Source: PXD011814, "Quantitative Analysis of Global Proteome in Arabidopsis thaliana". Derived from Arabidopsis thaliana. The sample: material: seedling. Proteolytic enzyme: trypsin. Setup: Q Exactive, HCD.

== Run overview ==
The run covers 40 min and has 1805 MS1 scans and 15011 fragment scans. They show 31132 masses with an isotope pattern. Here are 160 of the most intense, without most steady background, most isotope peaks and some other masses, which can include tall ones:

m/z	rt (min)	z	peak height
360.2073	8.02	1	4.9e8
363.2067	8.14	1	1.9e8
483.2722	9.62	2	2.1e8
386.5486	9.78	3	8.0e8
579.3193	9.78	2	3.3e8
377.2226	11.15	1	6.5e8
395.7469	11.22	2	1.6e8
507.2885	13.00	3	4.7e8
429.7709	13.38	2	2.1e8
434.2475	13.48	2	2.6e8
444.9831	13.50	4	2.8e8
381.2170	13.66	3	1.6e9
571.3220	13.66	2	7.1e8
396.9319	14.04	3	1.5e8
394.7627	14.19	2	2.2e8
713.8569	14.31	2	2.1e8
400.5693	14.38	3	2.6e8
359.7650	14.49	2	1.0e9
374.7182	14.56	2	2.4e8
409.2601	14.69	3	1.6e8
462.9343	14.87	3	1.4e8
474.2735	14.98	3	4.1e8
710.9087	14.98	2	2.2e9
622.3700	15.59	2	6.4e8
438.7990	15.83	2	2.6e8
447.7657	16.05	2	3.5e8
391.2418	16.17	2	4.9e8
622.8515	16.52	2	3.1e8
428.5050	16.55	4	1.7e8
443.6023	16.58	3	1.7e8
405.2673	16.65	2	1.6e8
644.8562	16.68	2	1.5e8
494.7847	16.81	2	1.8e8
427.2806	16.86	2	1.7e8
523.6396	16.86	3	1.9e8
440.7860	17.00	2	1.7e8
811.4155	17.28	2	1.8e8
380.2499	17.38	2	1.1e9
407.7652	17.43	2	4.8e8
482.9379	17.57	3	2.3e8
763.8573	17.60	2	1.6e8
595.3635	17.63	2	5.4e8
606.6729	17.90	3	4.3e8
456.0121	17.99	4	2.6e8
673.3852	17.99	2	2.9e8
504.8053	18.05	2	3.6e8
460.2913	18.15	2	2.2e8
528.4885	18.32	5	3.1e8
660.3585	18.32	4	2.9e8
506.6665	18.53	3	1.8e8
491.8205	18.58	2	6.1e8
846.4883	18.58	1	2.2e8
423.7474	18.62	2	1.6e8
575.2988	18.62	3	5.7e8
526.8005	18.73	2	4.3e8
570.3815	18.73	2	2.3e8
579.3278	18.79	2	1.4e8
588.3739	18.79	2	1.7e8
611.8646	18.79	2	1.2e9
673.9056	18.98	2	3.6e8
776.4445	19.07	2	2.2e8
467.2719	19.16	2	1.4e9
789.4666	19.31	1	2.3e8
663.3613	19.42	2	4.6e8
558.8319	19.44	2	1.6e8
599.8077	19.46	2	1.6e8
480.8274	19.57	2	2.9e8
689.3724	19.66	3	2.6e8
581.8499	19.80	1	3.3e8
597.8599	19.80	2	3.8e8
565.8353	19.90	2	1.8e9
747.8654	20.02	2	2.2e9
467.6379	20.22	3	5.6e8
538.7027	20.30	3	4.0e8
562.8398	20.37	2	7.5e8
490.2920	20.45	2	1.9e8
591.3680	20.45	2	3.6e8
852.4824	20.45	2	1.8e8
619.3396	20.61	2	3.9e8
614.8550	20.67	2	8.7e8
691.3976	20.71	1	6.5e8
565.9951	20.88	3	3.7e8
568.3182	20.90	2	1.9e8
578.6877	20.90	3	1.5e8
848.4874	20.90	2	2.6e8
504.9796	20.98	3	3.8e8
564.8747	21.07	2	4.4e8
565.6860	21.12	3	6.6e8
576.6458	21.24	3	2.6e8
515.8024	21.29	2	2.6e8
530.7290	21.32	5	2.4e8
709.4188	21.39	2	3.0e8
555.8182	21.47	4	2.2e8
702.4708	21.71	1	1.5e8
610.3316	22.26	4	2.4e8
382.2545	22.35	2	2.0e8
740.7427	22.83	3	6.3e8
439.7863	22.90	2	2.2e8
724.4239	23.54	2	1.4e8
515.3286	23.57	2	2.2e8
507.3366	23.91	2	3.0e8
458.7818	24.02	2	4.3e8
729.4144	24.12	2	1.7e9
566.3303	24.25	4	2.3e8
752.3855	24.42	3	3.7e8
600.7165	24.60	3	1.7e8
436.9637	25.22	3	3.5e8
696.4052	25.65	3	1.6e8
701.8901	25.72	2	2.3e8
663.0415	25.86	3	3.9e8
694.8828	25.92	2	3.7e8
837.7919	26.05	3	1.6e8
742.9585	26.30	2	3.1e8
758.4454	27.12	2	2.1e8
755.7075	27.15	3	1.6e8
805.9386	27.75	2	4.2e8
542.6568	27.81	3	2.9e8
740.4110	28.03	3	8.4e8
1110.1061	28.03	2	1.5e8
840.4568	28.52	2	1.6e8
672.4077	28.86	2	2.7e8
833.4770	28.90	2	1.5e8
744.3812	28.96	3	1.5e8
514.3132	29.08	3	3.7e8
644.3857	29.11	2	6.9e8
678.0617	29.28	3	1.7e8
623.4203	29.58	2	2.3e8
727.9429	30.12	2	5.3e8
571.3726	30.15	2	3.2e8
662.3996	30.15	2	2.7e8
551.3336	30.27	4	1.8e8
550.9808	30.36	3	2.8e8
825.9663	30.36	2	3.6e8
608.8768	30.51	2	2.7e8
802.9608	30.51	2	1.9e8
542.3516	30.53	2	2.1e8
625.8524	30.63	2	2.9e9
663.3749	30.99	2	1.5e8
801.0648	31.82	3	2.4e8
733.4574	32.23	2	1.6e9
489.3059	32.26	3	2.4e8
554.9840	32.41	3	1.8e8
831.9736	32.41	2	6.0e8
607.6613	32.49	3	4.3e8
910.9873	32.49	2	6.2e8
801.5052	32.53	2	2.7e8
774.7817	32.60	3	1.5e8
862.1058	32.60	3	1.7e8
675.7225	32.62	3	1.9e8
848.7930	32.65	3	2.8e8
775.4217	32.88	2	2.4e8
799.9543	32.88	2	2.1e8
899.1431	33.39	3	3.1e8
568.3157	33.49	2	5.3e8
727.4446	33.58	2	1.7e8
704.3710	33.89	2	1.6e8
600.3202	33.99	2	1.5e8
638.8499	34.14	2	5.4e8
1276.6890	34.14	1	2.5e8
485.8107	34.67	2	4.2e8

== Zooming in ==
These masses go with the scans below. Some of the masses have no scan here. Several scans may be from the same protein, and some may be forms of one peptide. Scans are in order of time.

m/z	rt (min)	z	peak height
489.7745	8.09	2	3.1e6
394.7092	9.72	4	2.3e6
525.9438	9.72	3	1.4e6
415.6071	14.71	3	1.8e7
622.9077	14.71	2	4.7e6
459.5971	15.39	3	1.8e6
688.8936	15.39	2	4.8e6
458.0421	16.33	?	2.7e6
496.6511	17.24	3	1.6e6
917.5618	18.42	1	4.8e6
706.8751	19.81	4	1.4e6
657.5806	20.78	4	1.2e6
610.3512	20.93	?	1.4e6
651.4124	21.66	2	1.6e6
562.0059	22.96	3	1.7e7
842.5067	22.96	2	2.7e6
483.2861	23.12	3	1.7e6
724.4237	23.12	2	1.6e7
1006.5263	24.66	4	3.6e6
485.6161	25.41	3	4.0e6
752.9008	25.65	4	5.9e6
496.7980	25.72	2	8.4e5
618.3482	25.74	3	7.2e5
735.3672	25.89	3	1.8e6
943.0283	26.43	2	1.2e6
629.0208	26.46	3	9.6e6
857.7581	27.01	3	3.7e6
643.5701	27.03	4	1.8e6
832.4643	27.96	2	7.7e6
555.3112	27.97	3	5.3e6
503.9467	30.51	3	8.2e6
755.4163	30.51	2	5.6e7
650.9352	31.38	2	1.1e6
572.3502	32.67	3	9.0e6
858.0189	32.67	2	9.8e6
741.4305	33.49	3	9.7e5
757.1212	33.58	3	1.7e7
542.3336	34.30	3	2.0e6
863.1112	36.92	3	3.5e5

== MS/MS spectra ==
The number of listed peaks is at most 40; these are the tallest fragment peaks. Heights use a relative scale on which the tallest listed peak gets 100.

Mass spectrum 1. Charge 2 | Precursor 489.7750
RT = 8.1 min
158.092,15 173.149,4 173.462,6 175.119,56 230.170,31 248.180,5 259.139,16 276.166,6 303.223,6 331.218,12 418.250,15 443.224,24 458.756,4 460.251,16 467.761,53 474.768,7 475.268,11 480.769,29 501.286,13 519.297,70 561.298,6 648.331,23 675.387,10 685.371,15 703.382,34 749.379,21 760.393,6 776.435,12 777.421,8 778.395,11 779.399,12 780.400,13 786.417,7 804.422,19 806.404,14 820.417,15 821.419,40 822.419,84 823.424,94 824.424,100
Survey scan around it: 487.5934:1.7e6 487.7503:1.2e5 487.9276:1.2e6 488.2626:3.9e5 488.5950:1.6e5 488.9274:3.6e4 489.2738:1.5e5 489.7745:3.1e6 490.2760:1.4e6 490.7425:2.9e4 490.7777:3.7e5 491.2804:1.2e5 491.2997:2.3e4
Peak labels: 158.092 y1-NH3, 175.119 y1, 230.170 whole tag, 259.139 y2-NH3, 276.166 y2, 303.223 a1, 331.218 b1, 418.250 b2, 443.224 y4-NH3, 460.251 y4, 480.769 precursor-H2O^2, 501.286 b3-H2O, 519.297 b3, 561.298 y5, 648.331 y6, 675.387 a5, 685.371 b5-H2O, 703.382 b5, 776.435 a6, 786.417 b6-H2O, 804.422 b6
Suggested sequence: [+229.1629]-TSTPSTR (prob. 98%)

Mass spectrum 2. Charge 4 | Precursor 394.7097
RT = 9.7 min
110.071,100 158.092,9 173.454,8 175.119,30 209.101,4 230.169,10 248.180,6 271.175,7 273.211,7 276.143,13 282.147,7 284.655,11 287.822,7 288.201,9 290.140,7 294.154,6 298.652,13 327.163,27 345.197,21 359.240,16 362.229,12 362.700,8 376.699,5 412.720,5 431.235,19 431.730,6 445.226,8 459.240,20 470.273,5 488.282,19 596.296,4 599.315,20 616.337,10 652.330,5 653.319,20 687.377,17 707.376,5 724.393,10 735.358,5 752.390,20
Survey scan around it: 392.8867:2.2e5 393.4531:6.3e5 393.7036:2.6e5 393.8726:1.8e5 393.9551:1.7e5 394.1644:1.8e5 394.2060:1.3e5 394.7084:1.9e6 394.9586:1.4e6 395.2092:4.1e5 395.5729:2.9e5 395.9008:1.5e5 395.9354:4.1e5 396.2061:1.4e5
Peak labels: 110.071 imm(H), 158.092 y1-NH3, 175.119 y1, 209.101 internal HA, 230.169 whole tag, 271.175 y2-NH3, 288.201 y2, 290.140 b3-NH3^2, 294.154 internal HGV, 298.652 b3^2, 327.163 b4^2, 345.197 b1, 359.240 y3, 376.699 b5^2, 412.720 y7^2, 445.226 b6^2, 459.240 b2, 470.273 y4-H2O, 488.282 y4, 596.296 b3, 599.315 y5-NH3, 616.337 y5, 653.319 b4, 687.377 y6, 724.393 a5, 735.358 b5-NH3, 752.390 b5
Suggested sequence: [+229.1629]-DNHGVHAQEALR (prob. 99%)

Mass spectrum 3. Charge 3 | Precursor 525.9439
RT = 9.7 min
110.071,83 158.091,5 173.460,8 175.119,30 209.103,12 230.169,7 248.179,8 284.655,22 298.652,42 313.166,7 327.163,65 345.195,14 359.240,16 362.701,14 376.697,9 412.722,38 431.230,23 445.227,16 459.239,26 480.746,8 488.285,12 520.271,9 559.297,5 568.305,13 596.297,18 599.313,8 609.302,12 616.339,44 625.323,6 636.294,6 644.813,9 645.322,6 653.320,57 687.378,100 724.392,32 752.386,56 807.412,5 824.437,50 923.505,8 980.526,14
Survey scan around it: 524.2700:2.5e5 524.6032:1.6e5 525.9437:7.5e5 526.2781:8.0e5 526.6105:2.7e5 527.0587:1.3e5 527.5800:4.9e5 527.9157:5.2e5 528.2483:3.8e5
The same neutral mass as scan 2, at another charge and at about the same time. The peaks in common include scan 2's b5^2, b6^2, y1, y3, y4, y5, y6 and y7^2.
Peak labels: 110.071 imm(H), 158.091 y1-NH3, 175.119 y1, 209.103 internal HA, 230.169 whole tag, 298.652 b3^2, 327.163 b4^2, 345.195 b1, 359.240 y3, 376.697 b5^2, 412.722 y7^2, 445.227 b6^2, 459.239 b2, 480.746 b7^2, 488.285 y4, 520.271 precursor-NH3^3, 559.297 y10^2, 568.305 a3, 596.297 b3, 599.313 y5-NH3, 616.339 y5, 625.323 a4, 636.294 b4-NH3, 644.813 b10^2, 653.320 b4, 687.378 y6, 724.392 a5, 752.386 b5, 807.412 y7-NH3, 824.437 y7, 923.505 y8, 980.526 y9
Suggested sequence: [+229.1629]-DNHGVHAQEALR (prob. 99%)

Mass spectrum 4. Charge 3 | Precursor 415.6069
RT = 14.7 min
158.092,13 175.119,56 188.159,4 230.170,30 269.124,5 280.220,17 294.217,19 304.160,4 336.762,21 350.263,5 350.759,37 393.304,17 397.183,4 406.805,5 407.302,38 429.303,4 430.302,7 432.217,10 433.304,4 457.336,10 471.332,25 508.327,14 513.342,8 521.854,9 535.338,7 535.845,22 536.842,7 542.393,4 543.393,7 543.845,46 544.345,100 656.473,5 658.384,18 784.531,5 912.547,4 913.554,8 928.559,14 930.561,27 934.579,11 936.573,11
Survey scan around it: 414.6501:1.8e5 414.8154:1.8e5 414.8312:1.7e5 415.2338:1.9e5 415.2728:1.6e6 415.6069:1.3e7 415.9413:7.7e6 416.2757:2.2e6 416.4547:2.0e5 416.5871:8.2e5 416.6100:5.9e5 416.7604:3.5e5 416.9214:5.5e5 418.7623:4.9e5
Peak labels: 158.092 y1-NH3, 175.119 y1, 230.170 whole tag, 294.217 b1^2, 304.160 y2, 350.759 b2^2, 471.332 b5^2, 535.845 b6^2, 658.384 y6
Suggested sequence: [+229.1629]-K[+229.1629]LGALER (prob. 90%)

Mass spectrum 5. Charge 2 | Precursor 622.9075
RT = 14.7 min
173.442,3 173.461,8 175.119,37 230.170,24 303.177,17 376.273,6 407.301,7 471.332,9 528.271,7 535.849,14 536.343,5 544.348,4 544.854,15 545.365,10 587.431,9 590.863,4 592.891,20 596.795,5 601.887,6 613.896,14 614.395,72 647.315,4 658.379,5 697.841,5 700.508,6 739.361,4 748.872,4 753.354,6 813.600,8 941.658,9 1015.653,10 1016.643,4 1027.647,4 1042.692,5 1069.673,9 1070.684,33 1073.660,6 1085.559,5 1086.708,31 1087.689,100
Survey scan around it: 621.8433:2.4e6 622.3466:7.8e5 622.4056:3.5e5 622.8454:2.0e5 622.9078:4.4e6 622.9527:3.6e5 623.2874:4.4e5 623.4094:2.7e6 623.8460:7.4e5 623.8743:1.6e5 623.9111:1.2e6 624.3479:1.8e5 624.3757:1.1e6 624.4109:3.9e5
Same neutral mass as scan 4, in a different charge state and at about the same time. The peaks in common include that scan's b5^2, b6^2, y1 and y6.
Peak labels: 175.119 y1, 230.170 whole tag, 471.332 b5^2, 528.271 y5-NH3, 535.849 b6^2, 587.431 b1, 613.896 precursor-H2O^2, 614.395 precursor-NH3^2, 658.379 y6, 700.508 b2, 941.658 b5, 1042.692 a6, 1070.684 b6
Suggested sequence: [+229.1629]-K[+229.1629]LGALER (prob. 65%); alternatively another sequence or form (prob. 35%)

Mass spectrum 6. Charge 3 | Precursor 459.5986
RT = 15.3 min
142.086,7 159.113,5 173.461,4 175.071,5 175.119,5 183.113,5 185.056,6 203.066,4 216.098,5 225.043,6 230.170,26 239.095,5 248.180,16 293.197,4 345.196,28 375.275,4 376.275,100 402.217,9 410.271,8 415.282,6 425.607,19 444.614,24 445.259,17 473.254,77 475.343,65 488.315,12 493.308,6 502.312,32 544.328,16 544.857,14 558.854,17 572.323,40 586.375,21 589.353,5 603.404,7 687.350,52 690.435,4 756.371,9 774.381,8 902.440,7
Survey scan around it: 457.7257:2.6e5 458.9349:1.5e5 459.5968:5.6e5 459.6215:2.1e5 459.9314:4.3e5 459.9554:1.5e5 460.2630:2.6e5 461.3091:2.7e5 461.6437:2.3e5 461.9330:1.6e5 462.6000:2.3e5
Peak labels: 175.071 internal DS-CO, 185.056 internal DS-H2O, 203.066 internal DS, 216.098 internal SQ, 230.170 whole tag, 345.196 b1, 376.275 y1, 402.217 b2, 445.259 a3, 473.254 b3, 475.343 y2, 544.328 a4, 572.323 b4, 586.375 y3-NH3, 603.404 y3, 687.350 b5, 690.435 y4, 756.371 b6-H2O, 774.381 b6, 902.440 b7
Suggested sequence: [+229.1629]-N[+0.9840]GAVDSQVK[+229.1629] (prob. 99%)

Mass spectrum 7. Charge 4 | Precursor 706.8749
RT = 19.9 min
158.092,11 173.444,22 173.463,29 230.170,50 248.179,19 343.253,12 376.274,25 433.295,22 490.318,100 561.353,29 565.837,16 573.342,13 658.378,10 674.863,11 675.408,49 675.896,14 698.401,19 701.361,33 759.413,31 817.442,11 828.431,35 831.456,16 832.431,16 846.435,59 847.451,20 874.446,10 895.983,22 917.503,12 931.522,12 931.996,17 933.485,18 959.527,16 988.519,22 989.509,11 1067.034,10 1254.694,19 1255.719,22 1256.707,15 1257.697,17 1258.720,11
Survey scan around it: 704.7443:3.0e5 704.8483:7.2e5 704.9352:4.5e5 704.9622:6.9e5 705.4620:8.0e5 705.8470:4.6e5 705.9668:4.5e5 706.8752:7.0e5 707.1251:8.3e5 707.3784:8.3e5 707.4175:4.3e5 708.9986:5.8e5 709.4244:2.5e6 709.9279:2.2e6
Peak labels: 230.170 whole tag, 343.253 b1, 376.274 y1, 433.295 y2, 490.318 y3, 561.353 y4, 573.342 b3, 658.378 y5-NH3, 675.408 y5, 759.413 b5, 828.431 b6-H2O, 831.456 b11^2, 832.431 y7-NH3, 846.435 b6, 874.446 y13-NH3^2, 895.983 b12^2, 933.485 y14^2, 959.527 b7, 988.519 b14^2, 1067.034 b16-NH3^2
Suggested sequence: [+229.1629]-ITEGESITEDK[+229.1629]EANSSNAGGK[+229.1629] (prob. 99%)

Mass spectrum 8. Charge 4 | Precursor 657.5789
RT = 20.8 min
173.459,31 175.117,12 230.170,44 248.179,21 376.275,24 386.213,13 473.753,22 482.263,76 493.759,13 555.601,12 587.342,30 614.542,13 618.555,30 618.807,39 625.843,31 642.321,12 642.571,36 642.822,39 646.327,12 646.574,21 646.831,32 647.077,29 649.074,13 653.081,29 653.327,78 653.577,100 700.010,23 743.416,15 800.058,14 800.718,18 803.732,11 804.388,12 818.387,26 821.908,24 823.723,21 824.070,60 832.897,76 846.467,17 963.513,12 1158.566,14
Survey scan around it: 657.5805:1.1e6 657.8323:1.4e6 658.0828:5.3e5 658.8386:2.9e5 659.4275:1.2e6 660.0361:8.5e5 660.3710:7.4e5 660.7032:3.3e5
Peak labels: -
Suggested sequence: no peptide assigned

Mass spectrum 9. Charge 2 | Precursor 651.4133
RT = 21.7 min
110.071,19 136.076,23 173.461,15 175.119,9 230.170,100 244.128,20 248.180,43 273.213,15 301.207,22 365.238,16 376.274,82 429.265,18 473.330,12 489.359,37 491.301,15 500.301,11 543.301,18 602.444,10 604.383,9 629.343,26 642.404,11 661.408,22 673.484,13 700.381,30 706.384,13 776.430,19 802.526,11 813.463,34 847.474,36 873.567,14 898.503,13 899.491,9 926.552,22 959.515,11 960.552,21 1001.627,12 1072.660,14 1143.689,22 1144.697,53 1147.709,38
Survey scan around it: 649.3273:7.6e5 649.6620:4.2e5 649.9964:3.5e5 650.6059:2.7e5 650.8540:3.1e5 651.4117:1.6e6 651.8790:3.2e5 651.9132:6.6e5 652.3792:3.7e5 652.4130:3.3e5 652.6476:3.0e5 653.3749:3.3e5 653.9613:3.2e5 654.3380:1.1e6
Peak labels: 230.170 whole tag, 273.213 a1, 301.207 b1, 376.274 y1, 429.265 b2, 489.359 y2, 500.301 b3, 602.444 y3, 629.343 b4, 642.404 precursor-H2O^2, 673.484 y4, 700.381 b5, 802.526 y5, 813.463 b6, 873.567 y6, 926.552 b7, 1001.627 y7
Suggested sequence: [+229.1629]-AQAEALIK[+229.1629] (prob. 99%)

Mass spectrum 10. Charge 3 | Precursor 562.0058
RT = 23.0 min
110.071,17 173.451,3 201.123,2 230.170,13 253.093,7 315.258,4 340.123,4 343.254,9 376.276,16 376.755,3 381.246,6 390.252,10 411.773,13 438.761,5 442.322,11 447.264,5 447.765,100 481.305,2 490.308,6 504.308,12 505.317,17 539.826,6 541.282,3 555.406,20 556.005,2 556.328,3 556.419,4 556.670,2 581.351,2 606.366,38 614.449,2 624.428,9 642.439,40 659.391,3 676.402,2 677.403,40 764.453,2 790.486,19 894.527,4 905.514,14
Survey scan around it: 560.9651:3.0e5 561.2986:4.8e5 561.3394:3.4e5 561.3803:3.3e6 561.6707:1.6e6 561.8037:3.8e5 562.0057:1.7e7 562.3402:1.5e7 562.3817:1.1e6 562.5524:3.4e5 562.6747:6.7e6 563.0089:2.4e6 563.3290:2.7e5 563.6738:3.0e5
Peak labels: 110.071 imm(H), 201.123 internal LS, 230.170 whole tag, 253.093 internal HD, 315.258 a1, 340.123 internal SHD, 343.254 b1, 376.276 y1, 381.246 b5-H2O^2, 390.252 b5^2, 438.761 b6-H2O^2, 442.322 b2, 447.765 b6^2, 504.308 b7^2, 505.317 y2, 539.826 b8^2, 555.406 b3, 556.005 precursor-H2O^3, 556.328 precursor-NH3^3, 581.351 b9-H2O^2, 606.366 y3, 624.428 b4-H2O, 642.439 b4, 659.391 y4-H2O, 677.403 y4, 790.486 y5, 894.527 b6, 905.514 y6
Suggested sequence: [+229.1629]-LVLSHDLATEK[+229.1629] (prob. 99%)

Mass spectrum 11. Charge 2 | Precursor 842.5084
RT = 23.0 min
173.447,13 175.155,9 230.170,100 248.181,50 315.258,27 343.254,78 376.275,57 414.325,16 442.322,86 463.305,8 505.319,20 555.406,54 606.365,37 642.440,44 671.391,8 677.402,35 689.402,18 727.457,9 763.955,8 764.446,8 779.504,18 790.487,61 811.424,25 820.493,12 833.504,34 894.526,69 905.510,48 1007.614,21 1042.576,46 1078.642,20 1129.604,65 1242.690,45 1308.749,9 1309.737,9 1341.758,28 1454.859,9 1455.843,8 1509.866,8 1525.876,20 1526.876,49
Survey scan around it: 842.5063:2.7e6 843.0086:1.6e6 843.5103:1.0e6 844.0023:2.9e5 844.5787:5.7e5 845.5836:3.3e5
The same neutral mass as scan 10, in a different charge state and at about the same time. Recurring here: scan 10's b4, b6, y1, y2, y3, y4, y5 and y6.
Peak labels: 230.170 whole tag, 315.258 a1, 343.254 b1, 376.275 y1, 414.325 a2, 442.322 b2, 505.319 y2, 555.406 b3, 606.365 y3, 642.440 b4, 671.391 y10^2, 677.402 y4, 779.504 b5, 790.487 y5, 833.504 precursor-H2O^2, 894.526 b6, 905.510 y6, 1007.614 b7, 1042.576 y7, 1078.642 b8, 1129.604 y8, 1242.690 y9, 1308.749 b10, 1341.758 y10
Suggested sequence: [+229.1629]-LVLSHDLATEK[+229.1629] (prob. 99%)

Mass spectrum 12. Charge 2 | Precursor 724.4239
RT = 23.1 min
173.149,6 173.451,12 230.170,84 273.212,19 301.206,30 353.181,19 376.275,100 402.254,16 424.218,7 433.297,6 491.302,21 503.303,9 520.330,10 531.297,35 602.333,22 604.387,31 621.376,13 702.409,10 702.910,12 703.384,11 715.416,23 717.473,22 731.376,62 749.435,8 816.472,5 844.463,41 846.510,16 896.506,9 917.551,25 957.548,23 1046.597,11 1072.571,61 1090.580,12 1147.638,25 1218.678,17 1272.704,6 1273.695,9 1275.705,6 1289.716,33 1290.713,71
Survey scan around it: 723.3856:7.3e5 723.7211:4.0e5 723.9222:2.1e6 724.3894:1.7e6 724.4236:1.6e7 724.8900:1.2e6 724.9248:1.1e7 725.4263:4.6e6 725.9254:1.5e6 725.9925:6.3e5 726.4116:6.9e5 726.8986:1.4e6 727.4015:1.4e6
Peak labels: 230.170 whole tag, 273.212 a1, 301.206 b1, 376.275 y1, 402.254 b2, 491.302 y2, 503.303 a3, 531.297 b3, 602.333 b4, 604.387 y3, 703.384 a5, 715.416 precursor-H2O^2, 717.473 y4, 731.376 b5, 844.463 b6, 846.510 y5, 917.551 y6, 957.548 b7, 1046.597 y7, 1072.571 b8, 1147.638 y8
Suggested sequence: [+229.1629]-ATEAEILDK[+229.1629] (prob. 99%)

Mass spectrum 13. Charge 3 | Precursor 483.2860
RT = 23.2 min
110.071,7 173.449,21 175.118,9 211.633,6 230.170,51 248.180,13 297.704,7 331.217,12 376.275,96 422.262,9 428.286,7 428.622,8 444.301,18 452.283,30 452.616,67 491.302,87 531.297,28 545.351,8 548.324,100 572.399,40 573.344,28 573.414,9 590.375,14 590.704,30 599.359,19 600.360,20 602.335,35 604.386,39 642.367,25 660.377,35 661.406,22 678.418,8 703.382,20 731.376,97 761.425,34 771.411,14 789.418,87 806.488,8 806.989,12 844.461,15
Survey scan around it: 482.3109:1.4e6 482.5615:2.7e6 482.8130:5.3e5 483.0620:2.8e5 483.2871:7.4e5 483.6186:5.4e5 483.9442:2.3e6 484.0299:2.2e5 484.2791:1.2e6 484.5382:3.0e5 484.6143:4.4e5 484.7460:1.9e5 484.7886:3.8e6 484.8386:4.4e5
Same neutral mass as scan 12, at another charge and at about the same time. Recurring here: scan 12's b3, b4, b5, b6, y1, y2 and y3.
Peak labels: 230.170 whole tag, 376.275 y1, 491.302 y2, 531.297 b3, 602.335 b4, 604.386 y3, 703.382 a5, 731.376 b5, 844.461 b6
Suggested sequence: [+229.1629]-ATEAEILDK[+229.1629] (prob. 98%)

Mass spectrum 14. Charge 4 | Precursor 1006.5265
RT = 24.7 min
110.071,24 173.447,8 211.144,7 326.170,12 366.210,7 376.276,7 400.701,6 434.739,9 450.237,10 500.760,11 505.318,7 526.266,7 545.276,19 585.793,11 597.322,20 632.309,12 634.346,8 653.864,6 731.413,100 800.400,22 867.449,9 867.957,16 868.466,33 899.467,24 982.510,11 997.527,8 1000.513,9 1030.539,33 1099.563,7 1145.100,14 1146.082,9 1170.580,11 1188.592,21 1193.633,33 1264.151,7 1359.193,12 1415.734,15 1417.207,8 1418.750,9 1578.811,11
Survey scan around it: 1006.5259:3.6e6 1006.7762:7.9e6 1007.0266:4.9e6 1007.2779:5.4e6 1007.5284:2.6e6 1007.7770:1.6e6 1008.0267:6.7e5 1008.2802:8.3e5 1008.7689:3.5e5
Peak labels: 110.071 imm(H), 211.144 internal PL, 326.170 internal PVE, 366.210 y4^2, 376.276 y1, 434.739 y5^2, 505.318 y2, 545.276 b3, 597.322 y8^2, 632.309 b4, 653.864 y9^2, 731.413 y4, 800.400 b6, 867.957 y13^2, 868.466 y5, 899.467 b7, 982.510 b17^2, 1000.513 b8, 1030.539 y16^2, 1145.100 b20^2, 1170.580 b10-H2O, 1188.592 b10, 1193.633 y8, 1359.193 b24^2, 1415.734 b25^2, 1418.750 y10-NH3
Suggested sequence: [+229.1629]-AEDSPAVTSTPLVVTEHPVEPTTELPVEHPEEK[+229.1629] (prob. 90%)

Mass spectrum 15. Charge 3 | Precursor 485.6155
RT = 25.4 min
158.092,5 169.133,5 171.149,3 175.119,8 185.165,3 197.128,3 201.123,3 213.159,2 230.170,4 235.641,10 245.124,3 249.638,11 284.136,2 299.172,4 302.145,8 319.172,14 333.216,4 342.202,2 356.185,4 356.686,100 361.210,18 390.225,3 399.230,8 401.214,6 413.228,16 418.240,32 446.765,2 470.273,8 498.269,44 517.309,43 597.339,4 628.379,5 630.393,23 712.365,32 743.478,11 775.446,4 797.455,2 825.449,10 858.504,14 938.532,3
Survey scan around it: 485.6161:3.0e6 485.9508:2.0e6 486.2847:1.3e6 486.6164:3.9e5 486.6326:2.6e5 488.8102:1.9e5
Peak labels: 158.092 y1-NH3, 175.119 y1, 185.165 internal LV-CO, 213.159 internal LV, 230.170 whole tag, 245.124 y2-NH3, 249.638 b2^2, 299.172 b3^2, 302.145 y3-NH3, 319.172 y3, 333.216 a1, 342.202 internal DLL, 356.686 b4^2, 361.210 b1, 401.214 y4-NH3, 413.228 b5^2, 418.240 y4, 470.273 a2, 498.269 b2, 517.309 y5, 597.339 b3, 630.393 y6, 712.365 b4, 743.478 y7, 797.455 a5, 825.449 b5, 858.504 y8, 938.532 b6
Suggested sequence: [+229.1629]-MHVDLLVVGSR (prob. 99%)

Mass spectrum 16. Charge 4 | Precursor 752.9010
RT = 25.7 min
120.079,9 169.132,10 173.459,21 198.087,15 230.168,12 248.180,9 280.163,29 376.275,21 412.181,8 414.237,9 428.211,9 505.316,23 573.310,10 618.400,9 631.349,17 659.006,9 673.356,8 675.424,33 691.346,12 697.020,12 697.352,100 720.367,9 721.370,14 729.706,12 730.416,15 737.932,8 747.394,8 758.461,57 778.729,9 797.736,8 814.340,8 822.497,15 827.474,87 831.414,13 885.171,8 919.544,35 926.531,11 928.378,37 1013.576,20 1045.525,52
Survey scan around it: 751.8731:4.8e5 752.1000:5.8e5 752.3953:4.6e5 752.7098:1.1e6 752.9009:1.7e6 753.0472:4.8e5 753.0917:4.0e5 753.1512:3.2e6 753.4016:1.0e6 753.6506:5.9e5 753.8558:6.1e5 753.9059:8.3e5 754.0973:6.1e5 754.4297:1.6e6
Peak labels: 120.079 imm(F), 230.168 whole tag, 376.275 y1, 505.316 y2, 573.310 b10^3, 618.400 y3, 659.006 b12^3, 675.424 y4, 697.352 b13^3, 729.706 b14^3, 730.416 b8^2, 778.729 b15^3, 797.736 b16^3, 822.497 y5, 919.544 y6, 1045.525 b13^2
Suggested sequence: [+229.1629]-DRPVEFEK[+229.1629]EEEQDPFGLEK[+229.1629] (prob. 99%)

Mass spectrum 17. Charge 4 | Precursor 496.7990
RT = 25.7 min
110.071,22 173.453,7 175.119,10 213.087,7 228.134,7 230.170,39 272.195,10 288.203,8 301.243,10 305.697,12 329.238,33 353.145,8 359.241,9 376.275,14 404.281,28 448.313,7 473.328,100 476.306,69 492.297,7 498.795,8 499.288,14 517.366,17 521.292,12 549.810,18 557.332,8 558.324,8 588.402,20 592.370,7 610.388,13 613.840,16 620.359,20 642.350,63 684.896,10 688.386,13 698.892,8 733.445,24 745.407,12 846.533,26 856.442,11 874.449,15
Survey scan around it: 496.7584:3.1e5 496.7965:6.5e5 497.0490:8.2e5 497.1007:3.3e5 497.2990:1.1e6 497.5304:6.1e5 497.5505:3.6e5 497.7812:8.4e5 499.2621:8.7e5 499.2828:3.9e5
Peak labels: -
Suggested sequence: unassigned

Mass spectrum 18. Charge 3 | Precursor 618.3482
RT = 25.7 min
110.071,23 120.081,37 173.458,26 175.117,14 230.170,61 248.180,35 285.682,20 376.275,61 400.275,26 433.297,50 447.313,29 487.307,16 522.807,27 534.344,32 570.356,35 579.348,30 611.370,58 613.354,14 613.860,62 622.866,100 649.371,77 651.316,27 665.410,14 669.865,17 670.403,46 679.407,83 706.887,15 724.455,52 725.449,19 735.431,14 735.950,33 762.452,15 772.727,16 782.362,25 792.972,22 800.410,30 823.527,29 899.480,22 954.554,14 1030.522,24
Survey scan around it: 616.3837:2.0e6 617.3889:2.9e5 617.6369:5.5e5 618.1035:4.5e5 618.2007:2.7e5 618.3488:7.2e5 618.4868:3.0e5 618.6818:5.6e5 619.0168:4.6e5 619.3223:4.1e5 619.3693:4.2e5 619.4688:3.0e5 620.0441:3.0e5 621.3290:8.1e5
Peak labels: 110.071 imm(H), 230.170 whole tag, 285.682 y3^2, 376.275 y1, 400.275 b2, 433.297 y2, 570.356 y3, 611.370 b4, 724.455 b5, 800.410 y5, 823.527 b6, 899.480 y6, 1030.522 y7
Suggested sequence: [+229.1629]-GIPNLVMVDDHGK[+229.1629] (prob. 99%)

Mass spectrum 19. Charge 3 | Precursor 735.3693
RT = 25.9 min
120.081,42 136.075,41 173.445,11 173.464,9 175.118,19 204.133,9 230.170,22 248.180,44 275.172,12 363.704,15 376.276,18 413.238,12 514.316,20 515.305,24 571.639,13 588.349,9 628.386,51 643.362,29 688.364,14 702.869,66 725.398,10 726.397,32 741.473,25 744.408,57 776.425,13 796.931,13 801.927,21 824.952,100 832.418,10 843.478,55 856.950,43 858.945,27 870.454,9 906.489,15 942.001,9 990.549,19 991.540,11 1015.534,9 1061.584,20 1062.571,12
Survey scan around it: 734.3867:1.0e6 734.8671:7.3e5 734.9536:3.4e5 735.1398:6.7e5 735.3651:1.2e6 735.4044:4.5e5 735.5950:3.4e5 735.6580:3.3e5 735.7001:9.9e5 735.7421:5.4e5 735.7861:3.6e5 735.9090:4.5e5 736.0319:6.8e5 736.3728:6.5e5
Peak labels: 175.118 y1, 230.170 whole tag, 515.305 b3, 628.386 b4, 741.473 b5, 832.418 y7
Suggested sequence: [+229.1629]-VDALLQNC[+57.0215]NDEQAESLR (prob. 90%)

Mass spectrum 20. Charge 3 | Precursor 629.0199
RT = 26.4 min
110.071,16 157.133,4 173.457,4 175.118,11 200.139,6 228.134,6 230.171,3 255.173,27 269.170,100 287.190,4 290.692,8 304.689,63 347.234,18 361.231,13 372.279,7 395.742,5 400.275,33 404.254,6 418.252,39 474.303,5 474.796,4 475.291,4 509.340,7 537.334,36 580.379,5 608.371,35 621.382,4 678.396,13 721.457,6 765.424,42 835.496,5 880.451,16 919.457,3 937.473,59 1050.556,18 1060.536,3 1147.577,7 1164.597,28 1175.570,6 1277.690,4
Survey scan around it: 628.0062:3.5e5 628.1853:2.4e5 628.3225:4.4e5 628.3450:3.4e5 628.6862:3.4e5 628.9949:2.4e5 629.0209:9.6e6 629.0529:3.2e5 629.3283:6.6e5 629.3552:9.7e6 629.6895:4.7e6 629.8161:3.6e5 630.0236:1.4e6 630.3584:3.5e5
Peak labels: 110.071 imm(H), 175.118 y1, 200.139 internal IN-CO, 228.134 internal IN, 230.171 whole tag, 269.170 b3^2, 287.190 b1, 304.689 b4^2, 361.231 b5^2, 372.279 a2, 400.275 b2, 418.252 b6^2, 474.303 y4, 474.796 b7^2, 509.340 a3, 537.334 b3, 580.379 a4, 608.371 b4, 678.396 y6, 721.457 b5, 765.424 y7, 835.496 b6, 880.451 y8, 919.457 y9-H2O, 937.473 y9, 1050.556 y10, 1147.577 y11-NH3, 1164.597 y11, 1277.690 y12
Suggested sequence: [+229.1629]-GLHAINLGDSGFTVVR (prob. 99%)

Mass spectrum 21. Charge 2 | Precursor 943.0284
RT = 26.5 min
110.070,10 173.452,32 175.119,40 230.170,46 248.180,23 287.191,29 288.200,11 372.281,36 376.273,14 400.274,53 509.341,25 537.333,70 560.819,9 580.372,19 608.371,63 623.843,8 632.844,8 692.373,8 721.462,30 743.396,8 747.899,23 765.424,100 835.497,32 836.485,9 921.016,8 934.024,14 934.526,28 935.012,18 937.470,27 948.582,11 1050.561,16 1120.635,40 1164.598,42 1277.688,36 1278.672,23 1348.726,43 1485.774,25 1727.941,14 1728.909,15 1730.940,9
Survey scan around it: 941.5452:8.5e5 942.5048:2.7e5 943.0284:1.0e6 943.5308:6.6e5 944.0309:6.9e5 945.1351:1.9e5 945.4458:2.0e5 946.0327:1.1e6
Same neutral mass as scan 20, in a different charge state and at about the same time. Recurring here: scan 20's b5, b6, y1, y7, y9, y10, y11 and y12.
Peak labels: 110.070 imm(H), 175.119 y1, 230.170 whole tag, 287.191 b1, 372.281 a2, 400.274 b2, 509.341 a3, 537.333 b3, 560.819 b9^2, 580.372 a4, 608.371 b4, 623.843 b11-H2O^2, 632.844 b11^2, 721.462 b5, 743.396 y14^2, 747.899 b13-H2O^2, 765.424 y7, 835.497 b6, 934.024 precursor-H2O^2, 934.526 precursor-H2O^2 iso1, 937.470 y9, 948.582 b7, 1050.561 y10, 1120.635 b9, 1164.598 y11, 1277.688 y12, 1348.726 y13, 1485.774 y14
Suggested sequence: [+229.1629]-GLHAINLGDSGFTVVR (prob. 99%)

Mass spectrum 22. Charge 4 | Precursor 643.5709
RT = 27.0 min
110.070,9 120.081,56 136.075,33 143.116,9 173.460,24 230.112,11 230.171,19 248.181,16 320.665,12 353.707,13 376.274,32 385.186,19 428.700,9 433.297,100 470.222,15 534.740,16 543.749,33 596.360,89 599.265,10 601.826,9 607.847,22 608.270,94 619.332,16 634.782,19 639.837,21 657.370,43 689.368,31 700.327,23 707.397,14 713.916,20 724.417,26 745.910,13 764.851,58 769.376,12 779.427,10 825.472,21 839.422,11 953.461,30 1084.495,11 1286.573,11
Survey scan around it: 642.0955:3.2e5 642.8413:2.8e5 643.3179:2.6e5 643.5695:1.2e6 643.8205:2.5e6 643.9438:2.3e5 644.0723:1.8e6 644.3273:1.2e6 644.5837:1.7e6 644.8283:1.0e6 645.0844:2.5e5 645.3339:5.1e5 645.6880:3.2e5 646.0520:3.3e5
Peak labels: 110.070 imm(H), 120.081 imm(F), 136.075 imm(Y), 230.112 internal TQ, 230.171 whole tag, 320.665 b4^2, 376.274 y1, 385.186 b5^2, 428.700 b6^2, 433.297 y2, 470.222 b7-H2O^2, 534.740 b8-H2O^2, 543.749 b8^2, 596.360 y3, 599.265 b9-H2O^2, 608.270 b9^2, 634.782 b10-H2O^2, 700.327 b11^2, 707.397 y4-NH3, 724.417 y4, 764.851 b12^2, 769.376 b5, 825.472 y5, 1286.573 b10
Suggested sequence: [+229.1629]-ASHDESTEEAIEFATQYGK[+229.1629] (prob. 99%)

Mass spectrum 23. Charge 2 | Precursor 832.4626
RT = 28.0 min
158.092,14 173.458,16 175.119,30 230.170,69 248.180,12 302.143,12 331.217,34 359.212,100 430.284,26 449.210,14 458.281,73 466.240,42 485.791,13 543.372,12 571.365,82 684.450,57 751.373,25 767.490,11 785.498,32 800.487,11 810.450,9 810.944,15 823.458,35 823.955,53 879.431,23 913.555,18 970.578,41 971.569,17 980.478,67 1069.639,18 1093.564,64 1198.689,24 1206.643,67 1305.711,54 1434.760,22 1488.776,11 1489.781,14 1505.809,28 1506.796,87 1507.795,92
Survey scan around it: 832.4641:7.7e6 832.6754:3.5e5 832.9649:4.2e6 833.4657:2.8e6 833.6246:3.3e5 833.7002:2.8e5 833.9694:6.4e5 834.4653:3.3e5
Peak labels: 158.092 y1-NH3, 175.119 y1, 230.170 whole tag, 302.143 y3-NH3, 331.217 a1, 359.212 b1, 430.284 a2, 449.210 y4-NH3, 458.281 b2, 466.240 y4, 543.372 a3, 571.365 b3, 684.450 b4, 751.373 y7, 767.490 b5-H2O, 785.498 b5, 823.458 precursor-H2O^2, 823.955 precursor-NH3^2, 879.431 y8, 913.555 b6, 970.578 b7, 980.478 y9, 1069.639 b8, 1093.564 y10, 1198.689 b9, 1206.643 y11, 1305.711 y12
Suggested sequence: [+229.1629]-EVLLTQGVEFGSR (prob. 99%)

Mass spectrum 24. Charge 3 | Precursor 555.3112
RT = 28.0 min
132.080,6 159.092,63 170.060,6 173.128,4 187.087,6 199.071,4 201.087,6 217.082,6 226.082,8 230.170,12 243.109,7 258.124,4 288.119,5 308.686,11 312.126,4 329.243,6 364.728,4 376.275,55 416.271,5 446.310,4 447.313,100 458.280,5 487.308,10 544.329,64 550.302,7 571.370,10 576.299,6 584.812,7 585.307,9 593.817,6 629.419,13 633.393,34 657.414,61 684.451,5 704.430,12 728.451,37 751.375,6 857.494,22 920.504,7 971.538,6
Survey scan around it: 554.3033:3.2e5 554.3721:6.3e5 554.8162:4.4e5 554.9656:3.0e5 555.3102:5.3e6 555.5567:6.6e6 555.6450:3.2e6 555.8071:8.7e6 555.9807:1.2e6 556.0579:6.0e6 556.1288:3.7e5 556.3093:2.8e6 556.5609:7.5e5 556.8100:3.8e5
Same neutral mass as scan 23, at another charge and at about the same time. Shared peaks include scan 23's b2, b3, b4 and y7.
Peak labels: 230.170 whole tag, 458.280 b2, 571.370 b3, 684.451 b4, 751.375 y7
Suggested sequence: [+229.1629]-EVLLTQGVEFGSR (prob. 90%)
Probably co-isolated: [+229.1629]-VSAGLAENQSLSEAWAK[+229.1629], 4+, precursor 555.56. Ions: 376.275 y1, 416.271 b2, 447.313 y2, 487.308 b3, 544.329 b4, 633.393 y3, 657.414 b5, 704.430 y4, 728.451 b6, 857.494 b7, 920.504 y6, 971.538 b8

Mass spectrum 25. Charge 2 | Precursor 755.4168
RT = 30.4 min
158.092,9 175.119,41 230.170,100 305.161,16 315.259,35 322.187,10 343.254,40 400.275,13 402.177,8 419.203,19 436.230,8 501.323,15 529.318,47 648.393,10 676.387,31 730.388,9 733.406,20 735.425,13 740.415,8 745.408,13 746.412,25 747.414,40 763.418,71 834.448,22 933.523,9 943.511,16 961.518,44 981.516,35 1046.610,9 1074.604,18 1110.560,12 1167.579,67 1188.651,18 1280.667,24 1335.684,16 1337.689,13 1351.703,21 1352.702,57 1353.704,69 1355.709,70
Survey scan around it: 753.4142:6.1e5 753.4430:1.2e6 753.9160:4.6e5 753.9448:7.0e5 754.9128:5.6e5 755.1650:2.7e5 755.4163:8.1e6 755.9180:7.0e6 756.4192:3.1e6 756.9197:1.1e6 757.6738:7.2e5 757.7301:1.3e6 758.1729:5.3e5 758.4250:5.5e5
Peak labels: 158.092 y1-NH3, 175.119 y1, 230.170 whole tag, 305.161 y2-NH3, 315.259 a1, 322.187 y2, 343.254 b1, 400.275 b2, 419.203 y3-NH3, 436.230 y3, 501.323 a3, 529.318 b3, 648.393 a4, 676.387 b4, 730.388 y6-NH3, 735.425 a5, 745.408 b5-H2O, 746.412 precursor-H2O^2, 747.414 y6, 763.418 b5, 834.448 y7, 933.523 a7, 943.511 b7-H2O, 961.518 b7, 981.516 y8, 1046.610 a8, 1074.604 b8, 1110.560 y9, 1167.579 y10, 1188.651 b9
Suggested sequence: [+229.1629]-LGEFSPTINFR (prob. 99%)

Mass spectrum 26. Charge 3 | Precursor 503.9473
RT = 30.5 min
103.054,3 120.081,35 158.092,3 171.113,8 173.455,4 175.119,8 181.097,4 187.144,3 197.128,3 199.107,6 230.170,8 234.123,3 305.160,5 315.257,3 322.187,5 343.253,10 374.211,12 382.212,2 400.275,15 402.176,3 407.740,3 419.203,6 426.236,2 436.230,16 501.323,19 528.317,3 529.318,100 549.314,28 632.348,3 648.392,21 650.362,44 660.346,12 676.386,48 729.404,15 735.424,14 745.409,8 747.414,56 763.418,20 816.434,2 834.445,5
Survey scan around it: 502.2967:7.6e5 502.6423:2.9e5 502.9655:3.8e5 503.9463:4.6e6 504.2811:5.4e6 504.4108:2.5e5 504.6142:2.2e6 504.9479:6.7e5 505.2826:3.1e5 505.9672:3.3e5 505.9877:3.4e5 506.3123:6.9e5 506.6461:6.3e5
The same neutral mass as scan 25, at another charge and at about the same time. The peaks in common include that scan's b3, b4, b5, y1, y2, y3, y6 and y7.
Peak labels: 120.081 imm(F), 158.092 y1-NH3, 171.113 internal PT-CO, 175.119 y1, 181.097 internal PT-H2O, 199.107 internal PT, 230.170 whole tag, 305.160 y2-NH3, 315.257 a1, 322.187 y2, 343.253 b1, 374.211 y6^2, 400.275 b2, 419.203 y3-NH3, 426.236 internal PTIN, 436.230 y3, 501.323 a3, 529.318 b3, 549.314 y4, 632.348 y5-H2O, 648.392 a4, 650.362 y5, 676.386 b4, 729.404 y6-H2O, 735.424 a5, 745.409 b5-H2O, 747.414 y6, 763.418 b5, 816.434 y7-H2O, 834.445 y7
Suggested sequence: [+229.1629]-LGEFSPTINFR (prob. 99%)

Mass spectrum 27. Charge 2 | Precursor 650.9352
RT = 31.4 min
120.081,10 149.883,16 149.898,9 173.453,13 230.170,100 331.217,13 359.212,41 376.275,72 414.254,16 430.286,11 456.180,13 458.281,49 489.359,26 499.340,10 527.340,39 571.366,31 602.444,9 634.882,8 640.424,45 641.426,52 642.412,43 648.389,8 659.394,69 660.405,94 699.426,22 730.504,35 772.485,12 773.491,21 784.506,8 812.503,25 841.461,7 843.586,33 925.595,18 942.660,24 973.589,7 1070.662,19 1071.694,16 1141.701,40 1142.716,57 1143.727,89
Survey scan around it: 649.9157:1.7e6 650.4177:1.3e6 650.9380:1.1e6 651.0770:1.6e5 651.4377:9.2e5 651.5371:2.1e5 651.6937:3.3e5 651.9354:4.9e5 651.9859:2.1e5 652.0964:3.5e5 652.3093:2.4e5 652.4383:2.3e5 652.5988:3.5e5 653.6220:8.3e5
Peak labels: 230.170 whole tag, 331.217 a1, 359.212 b1, 376.275 y1, 430.286 a2, 458.281 b2, 489.359 y2, 571.366 b3, 602.444 y3, 642.412 b4, 699.426 b5, 730.504 y5, 812.503 b6, 843.586 y6, 925.595 b7, 942.660 y7
Suggested sequence: [+229.1629]-EVLAGLLK[+229.1629] (prob. 99%)

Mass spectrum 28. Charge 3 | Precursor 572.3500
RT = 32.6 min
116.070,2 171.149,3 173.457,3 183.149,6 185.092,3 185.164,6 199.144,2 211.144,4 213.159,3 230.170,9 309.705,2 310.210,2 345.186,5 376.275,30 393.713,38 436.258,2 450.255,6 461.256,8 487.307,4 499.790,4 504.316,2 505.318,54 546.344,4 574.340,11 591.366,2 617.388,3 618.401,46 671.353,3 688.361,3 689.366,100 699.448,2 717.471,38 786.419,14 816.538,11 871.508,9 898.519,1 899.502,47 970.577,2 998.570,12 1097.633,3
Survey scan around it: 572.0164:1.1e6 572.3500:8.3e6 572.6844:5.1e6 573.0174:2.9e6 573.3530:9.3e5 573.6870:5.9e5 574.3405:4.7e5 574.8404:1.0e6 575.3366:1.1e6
Peak labels: 171.149 internal VV-CO, 183.149 internal PL-CO, 185.164 internal LV-CO, 199.144 internal VV, 211.144 internal PL, 213.159 internal LV, 230.170 whole tag, 309.705 y3^2, 310.210 internal PLV, 376.275 y1, 461.256 b3, 487.307 y2-H2O, 505.318 y2, 546.344 a4, 574.340 b4, 618.401 y3, 671.353 b5-H2O, 689.366 b5, 717.471 y4, 786.419 b6, 816.538 y5, 871.508 a7, 899.502 b7, 970.577 a8, 998.570 b8, 1097.633 b9
Suggested sequence: [+229.1629]-GSSIDPLVVLEK[+229.1629] (prob. 99%)

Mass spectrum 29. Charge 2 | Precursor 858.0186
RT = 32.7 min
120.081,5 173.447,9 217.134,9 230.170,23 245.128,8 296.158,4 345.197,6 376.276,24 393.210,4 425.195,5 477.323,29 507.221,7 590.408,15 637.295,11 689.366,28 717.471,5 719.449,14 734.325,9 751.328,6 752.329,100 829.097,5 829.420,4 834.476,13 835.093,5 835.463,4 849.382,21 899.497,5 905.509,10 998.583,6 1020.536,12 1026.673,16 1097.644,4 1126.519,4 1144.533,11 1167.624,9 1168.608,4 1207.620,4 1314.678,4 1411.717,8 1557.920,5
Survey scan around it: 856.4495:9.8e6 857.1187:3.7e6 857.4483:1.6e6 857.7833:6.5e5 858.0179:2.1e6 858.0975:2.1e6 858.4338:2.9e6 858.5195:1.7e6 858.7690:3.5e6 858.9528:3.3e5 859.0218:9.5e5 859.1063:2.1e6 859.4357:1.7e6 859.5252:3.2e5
Same neutral mass as scan 28, at another charge and at about the same time. Shared peaks include scan 28's b5, b7, b8, b9, y1 and y4.
Peak labels: 230.170 whole tag, 376.276 y1, 689.366 b5, 717.471 y4, 899.497 b7, 998.583 b8, 1026.673 y7, 1097.644 b9
Suggested sequence: [+229.1629]-GSSIDPLVVLEK[+229.1629] (prob. 90%)
Probably co-isolated: [+229.1629]-DYEDPPPTPFFDAEELTK[+229.1629], 3+, precursor 857.10. Ions: 477.323 y2, 590.408 y3, 719.449 y4, 752.329 b4, 849.382 b5, 1144.533 b8

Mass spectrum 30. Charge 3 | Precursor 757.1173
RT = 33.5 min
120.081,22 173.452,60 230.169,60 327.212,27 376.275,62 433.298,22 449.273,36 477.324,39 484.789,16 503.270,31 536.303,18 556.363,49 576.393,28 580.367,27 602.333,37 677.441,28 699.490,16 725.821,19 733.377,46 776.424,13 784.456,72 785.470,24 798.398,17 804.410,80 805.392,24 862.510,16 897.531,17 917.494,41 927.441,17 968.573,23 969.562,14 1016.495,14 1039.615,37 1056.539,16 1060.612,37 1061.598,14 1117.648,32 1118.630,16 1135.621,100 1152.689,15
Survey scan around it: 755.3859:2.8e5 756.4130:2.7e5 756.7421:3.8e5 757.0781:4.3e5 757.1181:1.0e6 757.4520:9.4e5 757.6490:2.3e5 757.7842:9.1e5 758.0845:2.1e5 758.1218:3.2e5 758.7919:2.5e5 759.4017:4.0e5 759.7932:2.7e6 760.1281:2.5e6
Peak labels: 230.169 whole tag, 376.275 y1, 477.324 y2, 556.363 b4, 576.393 y3, 677.441 y4, 784.456 b6, 862.510 y6, 897.531 b7, 968.573 b8, 1039.615 b9, 1060.612 y8, 1117.648 y9, 1152.689 b10
Suggested sequence: [+229.1629]-VGGIPMLAALGPTGQTVTK[+229.1629] (prob. 99%)

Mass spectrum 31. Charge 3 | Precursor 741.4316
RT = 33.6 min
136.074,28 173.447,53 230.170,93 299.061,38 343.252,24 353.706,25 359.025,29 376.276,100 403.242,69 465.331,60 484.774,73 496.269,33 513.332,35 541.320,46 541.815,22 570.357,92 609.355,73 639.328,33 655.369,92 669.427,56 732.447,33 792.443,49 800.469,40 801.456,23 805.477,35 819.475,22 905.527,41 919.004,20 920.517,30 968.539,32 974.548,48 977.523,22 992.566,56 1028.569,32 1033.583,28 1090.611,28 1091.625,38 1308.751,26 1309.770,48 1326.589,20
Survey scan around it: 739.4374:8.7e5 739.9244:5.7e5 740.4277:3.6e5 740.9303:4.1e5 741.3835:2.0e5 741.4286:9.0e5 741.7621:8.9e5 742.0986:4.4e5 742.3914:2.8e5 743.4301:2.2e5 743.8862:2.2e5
Peak labels: 136.074 imm(Y), 230.170 whole tag, 353.706 b4^2, 376.276 y1, 403.242 b5^2, 484.774 b6^2, 496.269 b2, 513.332 y2, 541.320 b7^2, 570.357 y3, 609.355 b3, 655.369 b9^2, 669.427 y4, 800.469 y5, 805.477 b5, 968.539 b6, 1028.569 y7
Suggested sequence: [+229.1629]-EHLPVYIIDLMVGHK[+229.1629] (prob. 99%)

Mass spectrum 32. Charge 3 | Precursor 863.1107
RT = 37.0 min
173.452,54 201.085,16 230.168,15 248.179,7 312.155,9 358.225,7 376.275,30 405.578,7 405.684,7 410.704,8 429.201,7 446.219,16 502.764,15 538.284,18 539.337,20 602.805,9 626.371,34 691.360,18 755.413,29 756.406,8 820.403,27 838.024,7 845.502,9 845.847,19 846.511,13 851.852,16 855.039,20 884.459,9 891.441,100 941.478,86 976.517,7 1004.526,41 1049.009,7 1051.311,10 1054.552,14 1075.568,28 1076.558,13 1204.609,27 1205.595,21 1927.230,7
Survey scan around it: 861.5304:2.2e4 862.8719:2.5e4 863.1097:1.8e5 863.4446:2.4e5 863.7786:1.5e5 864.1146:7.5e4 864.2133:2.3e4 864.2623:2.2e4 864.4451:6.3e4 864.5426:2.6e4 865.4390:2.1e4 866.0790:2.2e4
Peak labels: 201.085 internal EA, 230.168 whole tag, 358.225 b1, 376.275 y1, 429.201 internal DEAI, 539.337 y2, 626.371 y3, 691.360 b4, 755.413 y4, 820.403 b5, 884.459 y5, 891.441 b6, 941.478 y6, 1004.526 b7, 1054.552 y7, 1075.568 b8, 1204.609 b9
Suggested sequence: [+229.1629]-QAFDEAIAELDTLGEESYK[+229.1629] (prob. 99%)

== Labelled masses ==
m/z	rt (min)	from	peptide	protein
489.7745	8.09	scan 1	[+229.1629]-TSTPSTR	rpl2-A
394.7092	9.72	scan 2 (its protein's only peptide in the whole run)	[+229.1629]-DNHGVHAQEALR	RPL10C (rests on one peptide)
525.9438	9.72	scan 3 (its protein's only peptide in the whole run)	[+229.1629]-DNHGVHAQEALR	RPL10C (rests on one peptide)
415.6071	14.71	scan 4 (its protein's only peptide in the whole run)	[+229.1629]-K[+229.1629]LGALER	RBL5 (rests on one peptide)
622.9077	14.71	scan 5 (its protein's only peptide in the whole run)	[+229.1629]-K[+229.1629]LGALER (uncertain)	RBL5, if the peptide is right (rests on one peptide)
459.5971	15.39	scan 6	[+229.1629]-N[+0.9840]GAVDSQVK[+229.1629]	rpl2-A
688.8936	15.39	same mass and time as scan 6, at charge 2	[+229.1629]-N[+0.9840]GAVDSQVK[+229.1629]	rpl2-A
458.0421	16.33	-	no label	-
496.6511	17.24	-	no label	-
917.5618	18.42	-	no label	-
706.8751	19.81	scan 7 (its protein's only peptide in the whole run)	[+229.1629]-ITEGESITEDK[+229.1629]EANSSNAGGK[+229.1629]	Uncharacterized protein At2g22400 (Q9SJZ4) (rests on one peptide)
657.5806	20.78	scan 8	no label	-
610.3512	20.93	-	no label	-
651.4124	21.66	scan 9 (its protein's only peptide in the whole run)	[+229.1629]-AQAEALIK[+229.1629]	Reticulon-like protein (A0A7G2EH36) (rests on one peptide)
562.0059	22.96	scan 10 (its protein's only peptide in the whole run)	[+229.1629]-LVLSHDLATEK[+229.1629]	E1 ALPHA (rests on one peptide)
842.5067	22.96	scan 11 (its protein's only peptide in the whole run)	[+229.1629]-LVLSHDLATEK[+229.1629]	E1 ALPHA (rests on one peptide)
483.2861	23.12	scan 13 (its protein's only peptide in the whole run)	[+229.1629]-ATEAEILDK[+229.1629]	NAD(P)-binding Rossmann-fold superfamily protein (Q949S7) (rests on one peptide)
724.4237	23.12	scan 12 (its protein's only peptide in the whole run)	[+229.1629]-ATEAEILDK[+229.1629]	NAD(P)-binding Rossmann-fold superfamily protein (Q949S7) (rests on one peptide)
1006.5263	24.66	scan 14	[+229.1629]-AEDSPAVTSTPLVVTEHPVEPTTELPVEHPEEK[+229.1629]	COR47
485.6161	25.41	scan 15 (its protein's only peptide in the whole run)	[+229.1629]-MHVDLLVVGSR	AT3G11930 protein (B9DG73) (rests on one peptide)
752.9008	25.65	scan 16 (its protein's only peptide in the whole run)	[+229.1629]-DRPVEFEK[+229.1629]EEEQDPFGLEK[+229.1629]	SKIP (rests on one peptide)
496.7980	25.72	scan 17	no label	-
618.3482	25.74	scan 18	[+229.1629]-GIPNLVMVDDHGK[+229.1629]	At1g60420
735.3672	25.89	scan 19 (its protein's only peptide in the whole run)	[+229.1629]-VDALLQNC[+57.0215]NDEQAESLR	Protein arginine methyltransferase NDUFAF7 (A0A178VC13) (rests on one peptide)
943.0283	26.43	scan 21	[+229.1629]-GLHAINLGDSGFTVVR	At5g66720
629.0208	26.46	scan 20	[+229.1629]-GLHAINLGDSGFTVVR	At5g66720
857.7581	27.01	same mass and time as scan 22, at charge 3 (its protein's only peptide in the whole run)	[+229.1629]-ASHDESTEEAIEFATQYGK[+229.1629]	Pyruvate kinase (A0A178UH02) (rests on one peptide)
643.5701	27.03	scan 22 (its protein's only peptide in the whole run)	[+229.1629]-ASHDESTEEAIEFATQYGK[+229.1629]	Pyruvate kinase (A0A178UH02) (rests on one peptide)
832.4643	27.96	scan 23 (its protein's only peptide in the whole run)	[+229.1629]-EVLLTQGVEFGSR	CYP73A5 (rests on one peptide)
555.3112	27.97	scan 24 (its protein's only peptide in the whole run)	[+229.1629]-EVLLTQGVEFGSR	CYP73A5 (rests on one peptide)
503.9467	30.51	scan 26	[+229.1629]-LGEFSPTINFR	rps19
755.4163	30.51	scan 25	[+229.1629]-LGEFSPTINFR	rps19
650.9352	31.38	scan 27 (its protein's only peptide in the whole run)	[+229.1629]-EVLAGLLK[+229.1629]	At5g56900 (rests on one peptide)
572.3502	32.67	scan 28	[+229.1629]-GSSIDPLVVLEK[+229.1629]	At5g66720
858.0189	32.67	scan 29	[+229.1629]-GSSIDPLVVLEK[+229.1629]	At5g66720
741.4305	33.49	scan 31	[+229.1629]-EHLPVYIIDLMVGHK[+229.1629]	rps19
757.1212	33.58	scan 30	[+229.1629]-VGGIPMLAALGPTGQTVTK[+229.1629]	At1g60420
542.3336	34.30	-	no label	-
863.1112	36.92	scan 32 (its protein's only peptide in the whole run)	[+229.1629]-QAFDEAIAELDTLGEESYK[+229.1629]	GRF1 (or a close relative) (rests on one peptide)

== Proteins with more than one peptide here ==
- Scans 1 and 6: 2 peptides of Large ribosomal subunit protein uL2cz/uL2cy (rpl2-A, P56791). These scans cover residues 8-23 of its 274 residues.
- Scans 18 and 30: 2 peptides of Probable nucleoredoxin 1 (At1g60420, O80763). These scans cover residues 123-135 and 441-459 of its 578 residues.
- Scans 20, 21, 28 and 29: 2 peptides of Probable protein phosphatase 2C 80 (At5g66720, Q9LVQ8). These scans cover residues 237-248 and 270-285 of its 414 residues.
- Scans 25, 26 and 31: 2 peptides of Small ribosomal subunit protein uS19c (rps19, P56808). These scans cover residues 56-81 of its 92 residues.